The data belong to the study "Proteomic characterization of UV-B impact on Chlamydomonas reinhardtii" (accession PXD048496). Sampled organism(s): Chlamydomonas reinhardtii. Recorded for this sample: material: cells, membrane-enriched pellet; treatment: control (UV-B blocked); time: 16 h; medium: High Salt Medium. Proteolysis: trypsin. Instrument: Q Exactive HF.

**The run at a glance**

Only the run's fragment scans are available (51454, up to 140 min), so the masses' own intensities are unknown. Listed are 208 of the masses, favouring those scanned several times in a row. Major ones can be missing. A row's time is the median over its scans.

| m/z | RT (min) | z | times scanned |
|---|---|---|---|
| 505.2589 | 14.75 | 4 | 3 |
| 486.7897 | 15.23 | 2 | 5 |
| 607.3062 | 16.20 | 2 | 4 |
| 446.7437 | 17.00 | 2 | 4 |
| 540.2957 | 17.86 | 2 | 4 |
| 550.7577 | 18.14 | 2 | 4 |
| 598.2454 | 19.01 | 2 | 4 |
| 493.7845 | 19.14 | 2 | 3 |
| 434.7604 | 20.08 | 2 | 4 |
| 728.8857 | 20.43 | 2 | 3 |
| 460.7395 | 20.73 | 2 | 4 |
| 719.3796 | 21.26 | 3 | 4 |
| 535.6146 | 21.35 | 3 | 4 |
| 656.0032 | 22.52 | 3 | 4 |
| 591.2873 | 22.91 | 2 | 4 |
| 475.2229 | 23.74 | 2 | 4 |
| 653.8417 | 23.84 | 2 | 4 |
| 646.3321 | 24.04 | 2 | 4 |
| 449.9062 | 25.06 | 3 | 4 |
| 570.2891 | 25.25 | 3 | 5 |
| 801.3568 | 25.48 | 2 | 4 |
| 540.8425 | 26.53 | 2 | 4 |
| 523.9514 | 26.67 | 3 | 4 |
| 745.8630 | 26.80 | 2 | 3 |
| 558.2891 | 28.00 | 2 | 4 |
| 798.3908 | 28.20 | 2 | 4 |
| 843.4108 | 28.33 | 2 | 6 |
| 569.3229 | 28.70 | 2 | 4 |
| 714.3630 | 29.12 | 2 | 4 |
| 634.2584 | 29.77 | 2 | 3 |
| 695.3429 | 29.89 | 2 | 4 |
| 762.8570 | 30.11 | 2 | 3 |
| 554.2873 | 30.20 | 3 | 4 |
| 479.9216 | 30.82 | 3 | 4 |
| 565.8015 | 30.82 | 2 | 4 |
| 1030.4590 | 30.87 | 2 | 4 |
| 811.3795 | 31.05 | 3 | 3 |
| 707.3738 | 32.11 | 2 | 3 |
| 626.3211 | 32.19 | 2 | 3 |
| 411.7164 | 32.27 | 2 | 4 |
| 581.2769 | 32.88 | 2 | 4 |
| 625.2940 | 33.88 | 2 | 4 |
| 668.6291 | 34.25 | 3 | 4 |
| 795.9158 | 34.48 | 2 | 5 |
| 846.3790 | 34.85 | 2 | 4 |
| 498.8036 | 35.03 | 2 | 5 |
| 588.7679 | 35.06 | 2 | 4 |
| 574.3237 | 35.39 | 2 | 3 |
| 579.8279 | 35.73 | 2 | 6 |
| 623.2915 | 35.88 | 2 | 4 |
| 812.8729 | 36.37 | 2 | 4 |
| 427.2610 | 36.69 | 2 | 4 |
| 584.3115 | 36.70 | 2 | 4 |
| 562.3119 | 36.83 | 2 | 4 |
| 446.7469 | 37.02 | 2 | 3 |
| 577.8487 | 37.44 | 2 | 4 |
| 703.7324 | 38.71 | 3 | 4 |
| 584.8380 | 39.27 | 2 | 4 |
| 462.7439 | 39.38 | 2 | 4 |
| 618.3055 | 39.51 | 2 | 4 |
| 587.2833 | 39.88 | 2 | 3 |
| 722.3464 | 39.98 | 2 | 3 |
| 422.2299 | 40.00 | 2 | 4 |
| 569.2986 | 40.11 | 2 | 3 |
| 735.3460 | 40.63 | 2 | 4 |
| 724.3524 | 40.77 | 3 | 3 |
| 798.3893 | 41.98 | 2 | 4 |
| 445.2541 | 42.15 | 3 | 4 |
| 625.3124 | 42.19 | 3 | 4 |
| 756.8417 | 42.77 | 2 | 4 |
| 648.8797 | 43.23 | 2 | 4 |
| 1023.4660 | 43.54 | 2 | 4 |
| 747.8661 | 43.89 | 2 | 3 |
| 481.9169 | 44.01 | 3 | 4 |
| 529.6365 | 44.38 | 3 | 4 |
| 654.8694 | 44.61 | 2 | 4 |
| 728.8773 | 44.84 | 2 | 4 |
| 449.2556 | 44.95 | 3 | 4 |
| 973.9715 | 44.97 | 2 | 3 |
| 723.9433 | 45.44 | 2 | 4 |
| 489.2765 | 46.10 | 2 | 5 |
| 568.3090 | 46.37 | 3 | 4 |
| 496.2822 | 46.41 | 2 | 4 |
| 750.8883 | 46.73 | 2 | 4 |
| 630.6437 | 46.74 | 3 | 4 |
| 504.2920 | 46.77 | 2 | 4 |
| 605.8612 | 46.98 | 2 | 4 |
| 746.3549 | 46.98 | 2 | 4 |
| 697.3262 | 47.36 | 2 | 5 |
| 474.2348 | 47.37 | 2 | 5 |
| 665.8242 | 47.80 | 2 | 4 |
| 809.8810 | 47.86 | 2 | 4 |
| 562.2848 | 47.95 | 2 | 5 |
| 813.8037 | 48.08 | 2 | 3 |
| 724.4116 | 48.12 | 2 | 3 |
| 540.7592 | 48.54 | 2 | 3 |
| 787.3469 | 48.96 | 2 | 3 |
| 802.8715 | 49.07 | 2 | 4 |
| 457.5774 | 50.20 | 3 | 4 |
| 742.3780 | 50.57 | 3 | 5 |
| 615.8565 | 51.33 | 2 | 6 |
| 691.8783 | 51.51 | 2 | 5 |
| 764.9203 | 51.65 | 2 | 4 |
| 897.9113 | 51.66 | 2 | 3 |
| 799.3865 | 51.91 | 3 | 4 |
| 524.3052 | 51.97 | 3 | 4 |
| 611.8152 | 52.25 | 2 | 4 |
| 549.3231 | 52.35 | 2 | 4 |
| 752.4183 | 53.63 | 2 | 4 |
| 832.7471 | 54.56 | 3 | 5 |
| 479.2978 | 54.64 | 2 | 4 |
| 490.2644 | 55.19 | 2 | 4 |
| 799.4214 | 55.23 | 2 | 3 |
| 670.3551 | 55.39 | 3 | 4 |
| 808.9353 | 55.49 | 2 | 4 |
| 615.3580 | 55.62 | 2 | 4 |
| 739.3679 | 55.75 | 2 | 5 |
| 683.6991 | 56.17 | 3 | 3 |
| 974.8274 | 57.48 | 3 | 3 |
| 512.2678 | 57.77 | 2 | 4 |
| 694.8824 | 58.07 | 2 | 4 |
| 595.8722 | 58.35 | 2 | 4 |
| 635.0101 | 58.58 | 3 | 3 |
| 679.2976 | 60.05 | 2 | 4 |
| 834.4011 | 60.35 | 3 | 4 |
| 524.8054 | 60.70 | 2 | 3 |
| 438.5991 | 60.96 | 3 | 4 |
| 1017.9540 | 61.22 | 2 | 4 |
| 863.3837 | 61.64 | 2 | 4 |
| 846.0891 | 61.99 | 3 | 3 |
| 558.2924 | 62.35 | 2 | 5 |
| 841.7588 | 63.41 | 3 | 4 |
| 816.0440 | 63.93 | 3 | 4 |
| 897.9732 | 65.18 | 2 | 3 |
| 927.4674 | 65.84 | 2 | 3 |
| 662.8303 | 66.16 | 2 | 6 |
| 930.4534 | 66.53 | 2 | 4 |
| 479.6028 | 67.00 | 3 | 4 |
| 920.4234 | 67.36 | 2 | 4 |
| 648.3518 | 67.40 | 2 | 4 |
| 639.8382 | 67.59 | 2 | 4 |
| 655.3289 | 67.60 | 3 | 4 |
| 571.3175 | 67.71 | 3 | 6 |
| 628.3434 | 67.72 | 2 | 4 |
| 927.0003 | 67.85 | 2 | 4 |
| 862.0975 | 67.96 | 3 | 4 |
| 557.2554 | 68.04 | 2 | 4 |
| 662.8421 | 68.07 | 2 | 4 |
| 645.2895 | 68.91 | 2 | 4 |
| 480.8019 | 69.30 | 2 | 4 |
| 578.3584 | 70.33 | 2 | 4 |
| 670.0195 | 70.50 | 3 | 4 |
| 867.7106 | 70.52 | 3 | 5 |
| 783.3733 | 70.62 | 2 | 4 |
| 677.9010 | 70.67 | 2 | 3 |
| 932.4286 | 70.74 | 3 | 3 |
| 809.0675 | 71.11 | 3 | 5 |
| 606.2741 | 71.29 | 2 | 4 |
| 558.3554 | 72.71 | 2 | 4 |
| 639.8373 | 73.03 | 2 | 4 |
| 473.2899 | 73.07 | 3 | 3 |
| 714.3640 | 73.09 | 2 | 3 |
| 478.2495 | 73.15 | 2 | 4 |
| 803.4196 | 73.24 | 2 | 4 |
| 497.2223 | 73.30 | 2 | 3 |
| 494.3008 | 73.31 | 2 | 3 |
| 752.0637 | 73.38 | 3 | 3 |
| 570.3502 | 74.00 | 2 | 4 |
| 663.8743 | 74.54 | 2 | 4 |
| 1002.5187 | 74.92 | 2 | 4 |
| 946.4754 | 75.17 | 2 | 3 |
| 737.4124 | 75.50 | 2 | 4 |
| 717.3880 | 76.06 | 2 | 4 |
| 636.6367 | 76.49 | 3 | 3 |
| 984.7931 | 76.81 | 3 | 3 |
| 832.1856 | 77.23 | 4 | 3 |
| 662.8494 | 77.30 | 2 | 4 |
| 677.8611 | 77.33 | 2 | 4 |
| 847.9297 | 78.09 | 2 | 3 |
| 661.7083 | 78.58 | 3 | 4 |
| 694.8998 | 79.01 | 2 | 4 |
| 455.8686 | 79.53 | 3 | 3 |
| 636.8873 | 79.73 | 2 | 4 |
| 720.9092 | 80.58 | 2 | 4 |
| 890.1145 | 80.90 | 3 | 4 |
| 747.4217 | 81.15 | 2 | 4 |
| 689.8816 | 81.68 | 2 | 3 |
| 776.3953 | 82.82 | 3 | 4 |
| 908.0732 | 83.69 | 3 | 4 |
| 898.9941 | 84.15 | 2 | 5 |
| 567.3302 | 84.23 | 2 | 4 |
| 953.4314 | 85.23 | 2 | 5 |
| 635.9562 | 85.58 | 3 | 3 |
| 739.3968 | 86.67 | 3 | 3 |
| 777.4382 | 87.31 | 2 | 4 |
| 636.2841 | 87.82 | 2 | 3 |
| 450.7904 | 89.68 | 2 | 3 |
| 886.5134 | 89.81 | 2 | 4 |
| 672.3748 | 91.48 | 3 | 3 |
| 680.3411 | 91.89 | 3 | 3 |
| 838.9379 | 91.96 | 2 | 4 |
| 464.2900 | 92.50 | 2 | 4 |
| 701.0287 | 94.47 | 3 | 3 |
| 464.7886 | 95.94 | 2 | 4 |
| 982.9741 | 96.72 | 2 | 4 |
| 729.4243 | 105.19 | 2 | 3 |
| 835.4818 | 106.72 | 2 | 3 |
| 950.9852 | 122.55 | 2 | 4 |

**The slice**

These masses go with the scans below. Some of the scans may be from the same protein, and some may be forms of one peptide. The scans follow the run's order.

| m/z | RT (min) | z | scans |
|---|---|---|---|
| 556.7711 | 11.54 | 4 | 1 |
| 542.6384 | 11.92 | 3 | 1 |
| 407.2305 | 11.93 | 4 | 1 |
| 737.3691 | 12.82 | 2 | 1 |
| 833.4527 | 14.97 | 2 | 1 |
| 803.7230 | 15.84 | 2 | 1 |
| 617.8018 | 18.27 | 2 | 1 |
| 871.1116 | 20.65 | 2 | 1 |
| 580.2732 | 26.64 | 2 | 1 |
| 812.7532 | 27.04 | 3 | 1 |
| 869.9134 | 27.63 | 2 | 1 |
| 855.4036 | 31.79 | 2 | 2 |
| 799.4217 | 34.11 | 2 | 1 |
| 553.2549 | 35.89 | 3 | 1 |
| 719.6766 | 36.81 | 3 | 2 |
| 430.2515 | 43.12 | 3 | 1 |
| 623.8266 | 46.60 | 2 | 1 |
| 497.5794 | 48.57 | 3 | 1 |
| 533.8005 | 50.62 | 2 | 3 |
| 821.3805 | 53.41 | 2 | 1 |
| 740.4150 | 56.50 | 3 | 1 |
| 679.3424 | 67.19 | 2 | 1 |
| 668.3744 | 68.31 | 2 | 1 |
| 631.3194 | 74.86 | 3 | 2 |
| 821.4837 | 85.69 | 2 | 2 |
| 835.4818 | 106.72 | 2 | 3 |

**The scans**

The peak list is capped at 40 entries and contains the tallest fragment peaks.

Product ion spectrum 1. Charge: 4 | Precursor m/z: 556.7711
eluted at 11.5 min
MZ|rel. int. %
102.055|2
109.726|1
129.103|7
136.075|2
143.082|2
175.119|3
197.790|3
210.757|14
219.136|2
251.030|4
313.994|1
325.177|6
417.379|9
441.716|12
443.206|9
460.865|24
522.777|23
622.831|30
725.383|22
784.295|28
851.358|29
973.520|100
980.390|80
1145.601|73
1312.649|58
Ions assigned: 175.12: y1; 973.52: y9; 325.18: y9^3; 522.78: y10^2; 1145.60: y11; 622.83: y12^2; 851.36: b7; 980.39: b8; 102.06: a1; 136.08: imm(Y)
Best hit: EYREDTGEVTAPGASQTTRR, 90%
Protein: Lipid desaturase domain-containing protein (CHLRE_16g673001v5, A0A2K3CVL1)

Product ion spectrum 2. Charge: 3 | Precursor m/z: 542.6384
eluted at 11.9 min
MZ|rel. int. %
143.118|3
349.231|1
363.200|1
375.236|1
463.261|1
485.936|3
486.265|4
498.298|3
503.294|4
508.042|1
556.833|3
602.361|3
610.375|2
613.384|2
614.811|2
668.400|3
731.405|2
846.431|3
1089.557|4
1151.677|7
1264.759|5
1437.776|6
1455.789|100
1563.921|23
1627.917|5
Ions assigned: 375.24: y3; 503.29: y4; 602.36: y5; 731.41: y6; 846.43: y7; 1089.56: y9; 1455.79: y12; 485.94: y12^3; 486.27: y4-NH3; 614.81: y10-NH3^2; 1437.78: y12-H2O; 143.12: a2
Best hit: AVPIRKDDEVQVTR, 99%
Protein: Uncharacterized protein (CHLRE_01g040000v5, A8HMG7)

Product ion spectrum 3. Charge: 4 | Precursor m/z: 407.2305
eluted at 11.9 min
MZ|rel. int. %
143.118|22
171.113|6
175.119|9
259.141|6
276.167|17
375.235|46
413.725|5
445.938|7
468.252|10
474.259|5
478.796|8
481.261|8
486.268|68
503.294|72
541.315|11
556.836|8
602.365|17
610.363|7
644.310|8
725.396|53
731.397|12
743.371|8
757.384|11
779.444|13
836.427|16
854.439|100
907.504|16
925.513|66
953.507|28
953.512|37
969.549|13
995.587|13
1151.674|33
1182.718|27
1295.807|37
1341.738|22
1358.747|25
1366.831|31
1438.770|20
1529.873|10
Same neutral mass as scan 2, in a different charge state and at about the same time. Recurring here: scan 2's y3, y4 and y5.
Ions assigned: 175.12: y1; 276.17: y2; 375.24: y3; 503.29: y4; 602.37: y5; 1358.75: y11; 171.11: b2; 259.14: y2-NH3; 486.27: y4-NH3; 1438.77: y12-NH3; 143.12: a2; 725.40: PIRKDD internal
Best hit: AVPIRKDDEVQVTR, 99%
Protein: Uncharacterized protein (CHLRE_01g040000v5, A8HMG7)

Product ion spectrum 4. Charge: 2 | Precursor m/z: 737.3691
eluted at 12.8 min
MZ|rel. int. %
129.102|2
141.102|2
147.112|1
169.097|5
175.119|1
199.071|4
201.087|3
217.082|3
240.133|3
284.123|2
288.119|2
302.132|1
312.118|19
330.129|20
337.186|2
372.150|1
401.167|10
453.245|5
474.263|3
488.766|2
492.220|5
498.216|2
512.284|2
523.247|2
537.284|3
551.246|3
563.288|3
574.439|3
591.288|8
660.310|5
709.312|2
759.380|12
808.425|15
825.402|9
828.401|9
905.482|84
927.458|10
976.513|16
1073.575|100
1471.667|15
Ions assigned: 147.11: y1; 512.28: y4; 808.43: y8; 905.48: y9; 453.25: y9^2; 976.51: y10; 488.77: y10^2; 1073.58: y11; 537.28: y11^2; 201.09: b2; 330.13: b3; 401.17: b4; 498.22: b5; 129.10: y1-H2O; 312.12: b3-H2O; 551.25: b6-H2O; 302.13: a3; 141.10: AP-CO internal; 169.10: AP internal; 199.07: SE-H2O internal; 217.08: SE internal; 240.13: APA internal; 288.12: SEA internal; 337.19: APAP internal; 492.22: PGAEH internal; 523.25: PAPGAE internal; 591.29: PGAEHV internal
Best hit: (+42.01)-ASEAPAPAPGAEHVK, 99%
Protein: VASt domain-containing protein (CHLRE_16g655600v5, A0A2K3CT59)

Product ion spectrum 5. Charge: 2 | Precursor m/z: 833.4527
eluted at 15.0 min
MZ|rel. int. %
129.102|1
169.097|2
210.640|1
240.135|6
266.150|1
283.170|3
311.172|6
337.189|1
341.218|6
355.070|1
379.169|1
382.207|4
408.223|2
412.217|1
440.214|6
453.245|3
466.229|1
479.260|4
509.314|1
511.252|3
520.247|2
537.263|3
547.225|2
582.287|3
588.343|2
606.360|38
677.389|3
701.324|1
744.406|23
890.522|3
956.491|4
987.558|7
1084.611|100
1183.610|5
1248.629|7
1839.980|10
Ions assigned: 341.22: y3; 509.31: y5; 606.36: y6; 677.39: y7; 890.52: y10; 987.56: y11; 1084.61: y12; 240.14: b3; 311.17: b4; 382.21: b5; 453.25: b6; 582.29: b7; 129.10: y1-H2O; 169.10: AP internal; 266.15: PPA internal; 337.19: PPAA internal; 408.22: PPAAA internal; 440.21: PAAAE internal; 479.26: PPAAAA internal; 537.26: PAAAEP internal
Best hit: AAPAAAEPPAAAAPPAPPK, 99%
Protein: Uncharacterized protein (CHLRE_11g467400v5, A0A2K3D818)

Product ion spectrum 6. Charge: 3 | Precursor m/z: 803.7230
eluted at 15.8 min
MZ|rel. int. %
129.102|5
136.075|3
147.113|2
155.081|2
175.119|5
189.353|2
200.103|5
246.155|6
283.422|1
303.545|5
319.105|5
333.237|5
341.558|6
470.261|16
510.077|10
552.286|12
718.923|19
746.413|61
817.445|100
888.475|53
Ions assigned: 175.12: y1; 246.16: y2; 746.41: y8; 817.45: y9; 888.48: y10; 200.10: b3; 136.08: imm(Y)
Best hit: GAAYAGSGTSAAAAGGGGGGAAAGSSGLVAR at M+1, 60%; else none of these, 40%
Protein: Carbohydrate kinase PfkB domain-containing protein (CHLRE_01g045640v5, A0A2K3E7Q3), if the peptide is right

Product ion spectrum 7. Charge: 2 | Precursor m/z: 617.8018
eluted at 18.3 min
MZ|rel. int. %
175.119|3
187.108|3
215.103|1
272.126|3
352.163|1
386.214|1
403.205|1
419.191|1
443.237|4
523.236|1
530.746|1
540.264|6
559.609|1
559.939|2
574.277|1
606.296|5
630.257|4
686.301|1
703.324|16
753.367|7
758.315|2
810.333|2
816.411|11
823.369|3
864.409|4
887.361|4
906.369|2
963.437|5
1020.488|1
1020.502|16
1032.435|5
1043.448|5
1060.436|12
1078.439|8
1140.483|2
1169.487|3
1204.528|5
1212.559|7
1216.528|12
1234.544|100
Ions assigned: 175.12: y1; 403.21: y3; 540.26: y4; 703.32: y5; 352.16: y5^2; 816.41: y6; 1020.50: y8; 215.10: b2; 272.13: b3; 419.19: b4; 530.75: b9^2; 523.24: y4-NH3; 686.30: y5-NH3; 1043.45: b9-NH3; 187.11: a2
Best hit: DVGFIYHNNR, 99%
Protein: Putative NADH:ubiquinone oxidoreductase 17.8 kDa subunit (CHLRE_12g555150v5, Q6V505)

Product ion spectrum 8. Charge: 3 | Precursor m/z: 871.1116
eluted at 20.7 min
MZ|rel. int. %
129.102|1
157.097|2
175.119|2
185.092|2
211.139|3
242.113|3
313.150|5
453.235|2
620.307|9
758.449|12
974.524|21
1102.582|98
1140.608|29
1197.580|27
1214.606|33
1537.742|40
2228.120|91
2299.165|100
Ions assigned: 175.12: y1; 758.45: y8; 974.52: y10; 1102.58: y12; 2228.12: y25; 2299.17: y26; 185.09: b2; 242.11: b3; 313.15: b4; 620.31: b15^2; 157.10: a2
Best hit: SPGAASTSGRPAGAAAAQGASETAAAAVVR, 90%
Protein: Mitochondrial carrier protein (CHLRE_02g092050v5, A0A2K3E177)

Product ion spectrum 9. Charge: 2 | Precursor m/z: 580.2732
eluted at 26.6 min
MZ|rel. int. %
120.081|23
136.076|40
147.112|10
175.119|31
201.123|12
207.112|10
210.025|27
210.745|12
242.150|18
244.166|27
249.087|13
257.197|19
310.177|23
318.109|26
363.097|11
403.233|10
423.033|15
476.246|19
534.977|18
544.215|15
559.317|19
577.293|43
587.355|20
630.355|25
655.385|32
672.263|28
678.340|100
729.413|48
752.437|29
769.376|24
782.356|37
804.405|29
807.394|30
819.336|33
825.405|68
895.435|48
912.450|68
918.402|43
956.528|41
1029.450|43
Ions assigned: 147.11: y1; 310.18: y2; 672.26: y5; 819.34: y6; 918.40: y7; 242.15: b2; 363.10: SC(+57.02)D internal; 120.08: imm(F); 136.08: imm(Y)
Best hit: LQVFSC(+57.02)DYK, 70%; else none of these, 30%
Protein: AAA+ ATPase domain-containing protein (CHLRE_17g739752v5, A0A2K3CRM9), if the peptide is right

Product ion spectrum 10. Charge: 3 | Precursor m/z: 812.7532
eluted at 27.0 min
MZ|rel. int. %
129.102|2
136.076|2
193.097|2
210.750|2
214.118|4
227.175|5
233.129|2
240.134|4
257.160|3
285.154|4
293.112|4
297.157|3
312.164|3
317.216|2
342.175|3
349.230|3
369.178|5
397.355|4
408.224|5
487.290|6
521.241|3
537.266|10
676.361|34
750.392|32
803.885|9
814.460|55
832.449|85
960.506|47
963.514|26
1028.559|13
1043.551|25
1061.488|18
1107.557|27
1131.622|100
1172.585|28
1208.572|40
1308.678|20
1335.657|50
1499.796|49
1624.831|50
Ions assigned: 963.51: y9; 1131.62: y11; 1499.80: y15; 750.39: y15^2; 214.12: b3; 285.15: b4; 129.10: y1-H2O; 257.16: a4; 240.13: APA internal; 297.16: GAPA internal; 369.18: PAAE internal; 408.22: PAPAA internal; 537.27: PAPAAE internal
Best hit: AAAAAGVEGAPAPAAEPAPDHSLLGPK, 60%; else none of these, 40%
Protein: VASt domain-containing protein (CHLRE_16g655600v5, A0A2K3CT59), if the peptide is right

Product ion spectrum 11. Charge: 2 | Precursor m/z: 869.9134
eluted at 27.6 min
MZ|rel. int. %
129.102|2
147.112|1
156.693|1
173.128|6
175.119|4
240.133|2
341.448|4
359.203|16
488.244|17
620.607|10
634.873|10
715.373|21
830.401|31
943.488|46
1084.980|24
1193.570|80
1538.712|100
Ions assigned: 175.12: y1; 359.20: y3; 488.24: y4; 715.37: y6; 830.40: y7; 943.49: y8; 1193.57: y10; 1538.71: y14; 240.13: b3-H2O; 173.13: a2
Best hit: SIGSSNSYLDQVEPSR, 99%
Protein: Uncharacterized protein (CHLRE_07g352450v5, A0A2K3DLE1)

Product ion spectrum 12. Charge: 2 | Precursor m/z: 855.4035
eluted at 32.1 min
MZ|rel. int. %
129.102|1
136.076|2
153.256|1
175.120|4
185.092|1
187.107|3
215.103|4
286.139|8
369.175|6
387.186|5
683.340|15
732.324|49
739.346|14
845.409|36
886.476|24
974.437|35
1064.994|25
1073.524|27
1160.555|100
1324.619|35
Ions assigned: 175.12: y1; 732.32: y8; 845.41: y9; 974.44: y10; 1073.52: y11; 1160.56: y12; 215.10: b2; 286.14: b3; 387.19: b4; 739.35: y15-H2O^2; 369.18: b4-H2O; 187.11: a2; 136.08: imm(Y)
Best hit: DVATYSVELGGAGDEAR, 99%
Protein: Uncharacterized protein (CHLRE_02g108300v5, A0A2K3E2T5)

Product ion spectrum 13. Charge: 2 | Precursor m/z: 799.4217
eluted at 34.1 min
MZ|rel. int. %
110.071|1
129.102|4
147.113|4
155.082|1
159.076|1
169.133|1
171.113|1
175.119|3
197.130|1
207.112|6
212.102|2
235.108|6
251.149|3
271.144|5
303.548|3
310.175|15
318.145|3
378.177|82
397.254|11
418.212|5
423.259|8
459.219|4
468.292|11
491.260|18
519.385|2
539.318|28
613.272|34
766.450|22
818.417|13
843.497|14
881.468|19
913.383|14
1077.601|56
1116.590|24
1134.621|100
Ions assigned: 147.11: y1; 397.25: y3; 468.29: y4; 766.45: y7; 881.47: y8; 1077.60: y10; 1134.62: y11; 235.11: b2; 129.10: y1-H2O; 318.15: b3-H2O; 207.11: a2; 155.08: GP internal; 159.08: TG internal; 251.15: HL internal; 110.07: imm(H)
Best hit: YATGAGPVDNLAAHLK, 99%
Protein: Chlorophyll a-b binding protein, chloroplastic (LhcI-4, Q75VY7)

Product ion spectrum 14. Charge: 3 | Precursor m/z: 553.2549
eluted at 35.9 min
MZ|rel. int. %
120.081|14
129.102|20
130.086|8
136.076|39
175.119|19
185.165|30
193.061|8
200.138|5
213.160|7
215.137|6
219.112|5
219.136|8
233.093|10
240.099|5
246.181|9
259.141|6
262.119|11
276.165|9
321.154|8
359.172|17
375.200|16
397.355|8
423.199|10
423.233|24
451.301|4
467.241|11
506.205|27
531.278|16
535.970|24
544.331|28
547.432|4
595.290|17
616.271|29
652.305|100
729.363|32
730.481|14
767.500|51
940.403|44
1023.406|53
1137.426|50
Ions assigned: 175.12: y1; 276.17: y2; 423.23: y3; 595.29: y5; 652.31: y6; 940.40: y8; 213.16: b2; 259.14: y2-NH3; 185.17: a2; 359.17: PNF internal; 506.21: PNFM(+15.99) internal; 120.08: imm(F)
Best hit: VIPNFM(+15.99)C(+57.02)QGGDFTR, 99%
Protein: Peptidyl-prolyl cis-trans isomerase (CHLRE_01g002300v5, A8JD64)

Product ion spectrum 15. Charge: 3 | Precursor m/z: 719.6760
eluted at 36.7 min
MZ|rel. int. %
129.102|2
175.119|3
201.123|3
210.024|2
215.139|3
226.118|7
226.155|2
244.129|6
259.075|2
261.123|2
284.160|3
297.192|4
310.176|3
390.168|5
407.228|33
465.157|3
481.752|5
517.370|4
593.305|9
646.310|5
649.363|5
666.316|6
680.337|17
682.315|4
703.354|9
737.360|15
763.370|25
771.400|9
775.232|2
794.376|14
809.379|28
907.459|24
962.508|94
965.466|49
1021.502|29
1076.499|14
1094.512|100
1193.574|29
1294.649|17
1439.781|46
Ions assigned: 175.12: y1; 737.36: y6; 962.51: y8; 481.75: y8^2; 646.31: y11^2; 763.37: y13^2; 390.17: b3; 215.14: a2
Best hit: IEM(+15.99)ELYADDVPKTAENFR, 90%
Protein: Peptidyl-prolyl cis-trans isomerase (CHLRE_01g002300v5, A8JD64)

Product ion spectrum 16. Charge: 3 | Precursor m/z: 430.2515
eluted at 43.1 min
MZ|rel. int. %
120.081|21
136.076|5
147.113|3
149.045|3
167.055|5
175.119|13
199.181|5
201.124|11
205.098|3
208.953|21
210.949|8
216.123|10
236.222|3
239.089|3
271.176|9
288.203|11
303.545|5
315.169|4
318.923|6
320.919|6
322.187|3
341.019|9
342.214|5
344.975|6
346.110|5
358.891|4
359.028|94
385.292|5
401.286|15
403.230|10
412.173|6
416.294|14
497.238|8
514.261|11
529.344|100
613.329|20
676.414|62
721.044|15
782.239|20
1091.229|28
Ions assigned: 175.12: y1; 288.20: y2; 401.29: y3; 529.34: y5; 676.41: y6; 315.17: b3; 514.26: b5; 613.33: b6; 271.18: y2-NH3; 497.24: b5-NH3; 205.10: FG internal; 120.08: imm(F)
Best hit: KDAAQVFGAIIR, 99%
Protein: Uncharacterized protein (CHLRE_17g709950v5, A0A2K3CPK4)

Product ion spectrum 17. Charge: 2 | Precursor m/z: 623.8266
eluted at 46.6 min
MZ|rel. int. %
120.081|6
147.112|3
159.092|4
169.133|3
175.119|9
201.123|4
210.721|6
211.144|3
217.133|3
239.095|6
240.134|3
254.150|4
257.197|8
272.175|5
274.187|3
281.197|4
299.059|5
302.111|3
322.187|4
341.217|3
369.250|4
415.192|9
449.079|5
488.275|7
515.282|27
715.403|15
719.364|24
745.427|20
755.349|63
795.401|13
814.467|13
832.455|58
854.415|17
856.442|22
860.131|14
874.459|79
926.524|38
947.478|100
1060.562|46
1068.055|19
Ions assigned: 175.12: y1; 488.28: y4; 719.36: y7; 832.46: y8; 947.48: y9; 415.19: b3; 272.18: a2; 159.09: imm(W)
Best hit: LWDLGSSEAIR, 98%
Protein: Target of rapamycin complex subunit LST8 (CHLRE_17g713900v5, A8JDD2)

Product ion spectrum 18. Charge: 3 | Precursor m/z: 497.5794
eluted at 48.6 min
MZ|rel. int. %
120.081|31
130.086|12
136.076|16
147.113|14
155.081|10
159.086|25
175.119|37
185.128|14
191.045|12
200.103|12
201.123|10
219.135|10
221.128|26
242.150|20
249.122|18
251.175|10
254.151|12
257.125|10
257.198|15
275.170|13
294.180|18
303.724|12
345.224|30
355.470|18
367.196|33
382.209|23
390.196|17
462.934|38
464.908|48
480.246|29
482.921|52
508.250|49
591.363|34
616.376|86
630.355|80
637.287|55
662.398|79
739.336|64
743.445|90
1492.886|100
Ions assigned: 147.11: y1; 275.17: y3; 390.20: y4; 739.34: y6; 200.10: b3; 130.09: y1-NH3; 136.08: imm(Y)
Best hit: AGALNVPEWYDAGK, 90%
Protein: Chlorophyll a-b binding protein, chloroplastic (LhcI-4, Q75VY7)

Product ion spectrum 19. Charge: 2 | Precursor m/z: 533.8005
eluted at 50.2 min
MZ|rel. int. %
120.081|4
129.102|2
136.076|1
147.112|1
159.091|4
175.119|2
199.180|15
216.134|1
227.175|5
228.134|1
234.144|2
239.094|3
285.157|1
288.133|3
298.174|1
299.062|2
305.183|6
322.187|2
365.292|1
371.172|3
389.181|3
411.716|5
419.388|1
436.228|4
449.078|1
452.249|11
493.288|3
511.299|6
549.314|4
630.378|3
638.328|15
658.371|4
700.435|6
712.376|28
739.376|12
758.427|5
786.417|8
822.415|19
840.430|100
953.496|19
Ions assigned: 147.11: y1; 234.14: y2; 305.18: y3; 452.25: y4; 638.33: y5; 739.38: y6; 840.43: y7; 227.18: b2; 129.10: y1-H2O; 216.13: y2-H2O; 822.42: y7-H2O; 199.18: a2; 288.13: TW internal; 371.17: TTW-H2O internal; 389.18: TTW internal; 120.08: imm(F); 159.09: imm(W)
Best hit: ILTTWFASK, 99%
Protein: Major facilitator superfamily (MFS) profile domain-containing protein (CHLRE_16g688850v5, A0A2K3CU49)

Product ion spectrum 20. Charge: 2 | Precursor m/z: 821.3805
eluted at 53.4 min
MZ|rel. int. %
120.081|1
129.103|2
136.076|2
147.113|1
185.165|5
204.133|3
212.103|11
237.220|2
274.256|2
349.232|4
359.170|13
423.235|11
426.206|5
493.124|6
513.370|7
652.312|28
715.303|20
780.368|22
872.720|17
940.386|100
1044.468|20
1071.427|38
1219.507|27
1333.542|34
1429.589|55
Relative to scan 14, the neutral mass is about 16.00 Da lighter. The peaks in common include that scan's y3, y6 and y8.
Ions assigned: 423.24: y3; 652.31: y6; 780.37: y7; 940.39: y8; 1071.43: y9; 1429.59: y12; 715.30: y12^2; 1219.51: b11; 185.17: a2; 212.10: PN internal; 359.17: PNF internal; 120.08: imm(F)
Best hit: VIPNFMC(+57.02)QGGDFTR, 90%
Protein: Peptidyl-prolyl cis-trans isomerase (CHLRE_01g002300v5, A8JD64)

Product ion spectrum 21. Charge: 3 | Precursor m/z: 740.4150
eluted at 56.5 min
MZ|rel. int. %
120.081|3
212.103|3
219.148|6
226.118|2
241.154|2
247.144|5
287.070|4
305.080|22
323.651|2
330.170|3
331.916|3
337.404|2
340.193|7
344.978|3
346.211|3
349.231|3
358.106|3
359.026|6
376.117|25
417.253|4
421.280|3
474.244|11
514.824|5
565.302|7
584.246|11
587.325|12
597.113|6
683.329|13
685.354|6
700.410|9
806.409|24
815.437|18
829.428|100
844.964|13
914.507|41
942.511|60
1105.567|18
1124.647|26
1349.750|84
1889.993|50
Ions assigned: 474.24: y4; 587.33: y5; 700.41: y6; 815.44: y7; 914.51: y8; 1124.65: y10; 1349.75: y12; 844.96: y15^2; 247.14: b2; 346.21: b3; 417.25: b4; 219.15: a2; 120.08: imm(F)
Best hit: VFVANPNKPQPIVDILANNR, 99%
Protein: Uncharacterized protein (CHLRE_17g709950v5, A0A2K3CPK4)

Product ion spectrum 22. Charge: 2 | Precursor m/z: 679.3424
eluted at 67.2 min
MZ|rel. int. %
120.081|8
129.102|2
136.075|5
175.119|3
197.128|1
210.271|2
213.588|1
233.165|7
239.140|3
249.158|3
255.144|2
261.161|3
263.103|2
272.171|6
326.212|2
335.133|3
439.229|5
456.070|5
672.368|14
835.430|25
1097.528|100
Ions assigned: 175.12: y1; 272.17: y2; 672.37: y6; 835.43: y7; 1097.53: y9; 261.16: b2; 255.14: y2-NH3; 233.17: a2; 263.10: FD internal; 120.08: imm(F); 136.08: imm(Y)
Best hit: FIFDYTGIEPR, 99%
Protein: Lipid desaturase domain-containing protein (CHLRE_16g673001v5, A0A2K3CVL1)

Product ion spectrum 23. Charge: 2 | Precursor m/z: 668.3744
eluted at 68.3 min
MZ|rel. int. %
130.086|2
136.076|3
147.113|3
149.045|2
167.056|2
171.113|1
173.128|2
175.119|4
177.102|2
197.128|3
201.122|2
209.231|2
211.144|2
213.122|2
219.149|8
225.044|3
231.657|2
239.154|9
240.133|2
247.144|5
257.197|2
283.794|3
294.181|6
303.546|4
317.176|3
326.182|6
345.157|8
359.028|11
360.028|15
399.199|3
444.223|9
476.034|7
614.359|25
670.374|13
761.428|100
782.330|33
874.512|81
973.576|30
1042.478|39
Ions assigned: 175.12: y1; 614.36: y6; 761.43: y7; 874.51: y8; 973.58: y9; 326.18: y3-NH3; 345.16: b4-H2O; 444.22: b5-H2O; 177.10: a2; 173.13: TV-CO internal; 201.12: TV internal; 211.14: IP internal
Best hit: GFGTVIFGTIPAR, 90%
Protein: Mitochondrial carrier protein (CHLRE_02g092050v5, A0A2K3E177)

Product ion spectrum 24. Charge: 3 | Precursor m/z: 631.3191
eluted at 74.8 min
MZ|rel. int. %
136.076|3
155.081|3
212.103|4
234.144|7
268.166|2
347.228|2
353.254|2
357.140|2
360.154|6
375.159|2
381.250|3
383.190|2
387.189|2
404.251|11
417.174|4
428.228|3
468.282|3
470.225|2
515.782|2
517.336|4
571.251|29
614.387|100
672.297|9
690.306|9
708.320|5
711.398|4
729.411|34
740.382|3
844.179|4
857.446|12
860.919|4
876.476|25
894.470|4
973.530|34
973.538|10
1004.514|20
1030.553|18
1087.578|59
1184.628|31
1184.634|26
Ions assigned: 234.14: y2; 347.23: y3; 404.25: y4; 517.34: y5; 614.39: y6; 729.41: y7; 876.48: y8; 973.54: y9; 1030.55: y10; 515.78: y10^2; 1087.58: y11; 1184.63: y12; 708.32: b7; 711.40: y7-H2O; 357.14: b4-H2O; 470.23: b5-H2O; 690.31: b7-H2O; 155.08: PG internal; 212.10: PGG internal; 268.17: PLG internal; 360.15: PFD internal; 381.25: PLGL internal; 383.19: DPLG internal; 387.19: SELG internal; 417.17: GPFD internal; 468.28: PLGLS internal; 571.25: PGGPFD internal; 136.08: imm(Y)
Best hit: GTSELGYPGGPFDPLGLSK, 99%
Protein: Chlorophyll a-b binding protein, chloroplastic (LhcI-4, Q75VY7)

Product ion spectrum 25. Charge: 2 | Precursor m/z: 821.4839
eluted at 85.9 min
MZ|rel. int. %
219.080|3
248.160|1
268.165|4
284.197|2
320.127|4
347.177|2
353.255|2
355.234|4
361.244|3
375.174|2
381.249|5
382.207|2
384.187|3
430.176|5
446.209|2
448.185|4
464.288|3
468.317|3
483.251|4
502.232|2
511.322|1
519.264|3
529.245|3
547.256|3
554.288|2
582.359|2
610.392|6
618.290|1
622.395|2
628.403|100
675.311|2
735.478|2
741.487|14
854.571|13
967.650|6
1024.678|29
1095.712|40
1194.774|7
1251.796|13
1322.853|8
Ions assigned: 248.16: y2; 361.24: y3; 628.40: y6; 741.49: y7; 854.57: y8; 967.65: y9; 1024.68: y10; 1095.71: y11; 1194.77: y12; 1251.80: y13; 320.13: b3; 448.19: b5; 547.26: b6; 618.29: b7; 675.31: b8; 610.39: y6-H2O; 384.19: b5-CH4SO; 430.18: b5-H2O; 529.25: b6-H2O; 554.29: b7-CH4SO; 219.08: AM(+15.99) internal; 268.17: IPG internal; 284.20: GIL internal; 355.23: AGIL internal; 381.25: LIPG internal
Best hit: TAM(+15.99)AGVAGILIPGLLTK, 99%
Protein: Chlorophyll a-b binding protein, chloroplastic (LhcI-4, Q75VY7)

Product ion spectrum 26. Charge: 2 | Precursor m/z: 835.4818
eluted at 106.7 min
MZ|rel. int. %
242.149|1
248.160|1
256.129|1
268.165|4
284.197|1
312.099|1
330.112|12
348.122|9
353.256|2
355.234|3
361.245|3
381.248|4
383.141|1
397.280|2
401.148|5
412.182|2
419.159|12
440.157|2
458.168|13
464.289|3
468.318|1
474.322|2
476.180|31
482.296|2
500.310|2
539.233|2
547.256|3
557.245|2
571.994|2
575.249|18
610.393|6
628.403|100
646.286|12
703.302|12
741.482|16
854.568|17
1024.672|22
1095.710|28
Compared with scan 25, the neutral mass is about 28.00 Da heavier. The peaks in common include scan 25's y2, y3, y6, y7, y8, y10 and y11. Moved by the same mass: that scan's b3 to 348.12, b5 to 476.18, b6 to 575.25, b7 to 646.29, b8 to 703.30.
Ions assigned: 248.16: y2; 361.25: y3; 474.32: y4; 628.40: y6; 741.48: y7; 854.57: y8; 1024.67: y10; 1095.71: y11; 348.12: b3; 419.16: b4; 476.18: b5; 575.25: b6; 646.29: b7; 703.30: b8; 610.39: y6-H2O; 330.11: b3-H2O; 401.15: b4-H2O; 412.18: b5-CH4SO; 458.17: b5-H2O; 547.26: a6; 242.15: AGI internal; 268.17: IPG internal; 284.20: GIL internal; 355.23: AGIL internal; 381.25: LIPG internal; 397.28: GILI internal; 482.30: PGLLT internal
Best hit: (+27.99)-TAM(+15.99)AGVAGILIPGLLTK, 90%
Protein: Chlorophyll a-b binding protein, chloroplastic (LhcI-4, Q75VY7)

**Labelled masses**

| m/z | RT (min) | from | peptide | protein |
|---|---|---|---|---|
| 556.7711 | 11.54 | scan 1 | EYREDTGEVTAPGASQTTRR | Lipid desaturase domain-containing protein (A0A2K3CVL1) |
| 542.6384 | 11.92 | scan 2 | AVPIRKDDEVQVTR | Uncharacterized protein (A8HMG7) |
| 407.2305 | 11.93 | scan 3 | AVPIRKDDEVQVTR | Uncharacterized protein (A8HMG7) |
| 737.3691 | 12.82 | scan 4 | (+42.01)-ASEAPAPAPGAEHVK | VASt domain-containing protein (A0A2K3CT59) |
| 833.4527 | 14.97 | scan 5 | AAPAAAEPPAAAAPPAPPK | Uncharacterized protein (A0A2K3D818) |
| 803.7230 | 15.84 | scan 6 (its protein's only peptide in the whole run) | GAAYAGSGTSAAAAGGGGGGAAAGSSGLVAR at M+1 (uncertain) | Carbohydrate kinase PfkB domain-containing protein (A0A2K3E7Q3), if the peptide is right (rests on one peptide) |
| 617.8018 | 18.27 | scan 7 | DVGFIYHNNR | Putative NADH:ubiquinone oxidoreductase 17.8 kDa subunit (Q6V505) |
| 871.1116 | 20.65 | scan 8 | SPGAASTSGRPAGAAAAQGASETAAAAVVR | Mitochondrial carrier protein (A0A2K3E177) |
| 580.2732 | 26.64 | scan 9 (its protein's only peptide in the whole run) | LQVFSC(+57.02)DYK (uncertain) | AAA+ ATPase domain-containing protein (A0A2K3CRM9), if the peptide is right (rests on one peptide) |
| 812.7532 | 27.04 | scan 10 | AAAAAGVEGAPAPAAEPAPDHSLLGPK (uncertain) | VASt domain-containing protein (A0A2K3CT59), if the peptide is right |
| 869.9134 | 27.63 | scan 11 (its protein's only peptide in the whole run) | SIGSSNSYLDQVEPSR | Uncharacterized protein (A0A2K3DLE1) (rests on one peptide) |
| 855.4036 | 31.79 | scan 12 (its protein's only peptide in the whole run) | DVATYSVELGGAGDEAR | Uncharacterized protein (A0A2K3E2T5) (rests on one peptide) |
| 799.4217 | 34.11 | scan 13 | YATGAGPVDNLAAHLK | LhcI-4 |
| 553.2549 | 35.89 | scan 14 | VIPNFM(+15.99)C(+57.02)QGGDFTR | Peptidyl-prolyl cis-trans isomerase (A8JD64) |
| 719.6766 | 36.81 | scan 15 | IEM(+15.99)ELYADDVPKTAENFR | Peptidyl-prolyl cis-trans isomerase (A8JD64) |
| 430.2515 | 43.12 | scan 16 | KDAAQVFGAIIR | Uncharacterized protein (A0A2K3CPK4) |
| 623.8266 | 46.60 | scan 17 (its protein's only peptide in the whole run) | LWDLGSSEAIR | Target of rapamycin complex subunit LST8 (A8JDD2) (rests on one peptide) |
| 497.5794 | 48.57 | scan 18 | AGALNVPEWYDAGK | LhcI-4 |
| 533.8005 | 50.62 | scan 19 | ILTTWFASK | Major facilitator superfamily (MFS) profile domain-containing protein (A0A2K3CU49) |
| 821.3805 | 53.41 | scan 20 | VIPNFMC(+57.02)QGGDFTR | Peptidyl-prolyl cis-trans isomerase (A8JD64) |
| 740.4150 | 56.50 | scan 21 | VFVANPNKPQPIVDILANNR | Uncharacterized protein (A0A2K3CPK4) |
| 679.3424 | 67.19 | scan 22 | FIFDYTGIEPR | Lipid desaturase domain-containing protein (A0A2K3CVL1) |
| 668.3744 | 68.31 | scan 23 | GFGTVIFGTIPAR | Mitochondrial carrier protein (A0A2K3E177) |
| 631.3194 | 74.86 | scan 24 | GTSELGYPGGPFDPLGLSK | LhcI-4 |
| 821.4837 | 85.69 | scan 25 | TAM(+15.99)AGVAGILIPGLLTK | LhcI-4 |
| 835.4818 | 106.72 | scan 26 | (+27.99)-TAM(+15.99)AGVAGILIPGLLTK | LhcI-4 |

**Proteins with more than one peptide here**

- Scans 1 and 22: 2 peptides of Lipid desaturase domain-containing protein (CHLRE_16g673001v5, A0A2K3CVL1). These scans cover residues 43-62 and 413-423 of its 444 residues.
- Scans 8 and 23: 2 peptides of Mitochondrial carrier protein (CHLRE_02g092050v5, A0A2K3E177). These scans cover residues 32-44 and 169-198 of its 368 residues.
- Scans 13, 18, 24, 25 and 26: 4 peptides of Chlorophyll a-b binding protein, chloroplastic (LhcI-4, Q75VY7). These scans cover residues 79-109, 162-180 and 211-226 of its 243 residues.
- Scans 14, 15 and 20: 2 peptides of Peptidyl-prolyl cis-trans isomerase (CHLRE_01g002300v5, A8JD64). These scans cover residues 20-37 and 63-76 of its 172 residues.
- Scans 16 and 21: 2 peptides of Uncharacterized protein (CHLRE_17g709950v5, A0A2K3CPK4). These scans cover residues 104-115 and 289-308 of its 382 residues.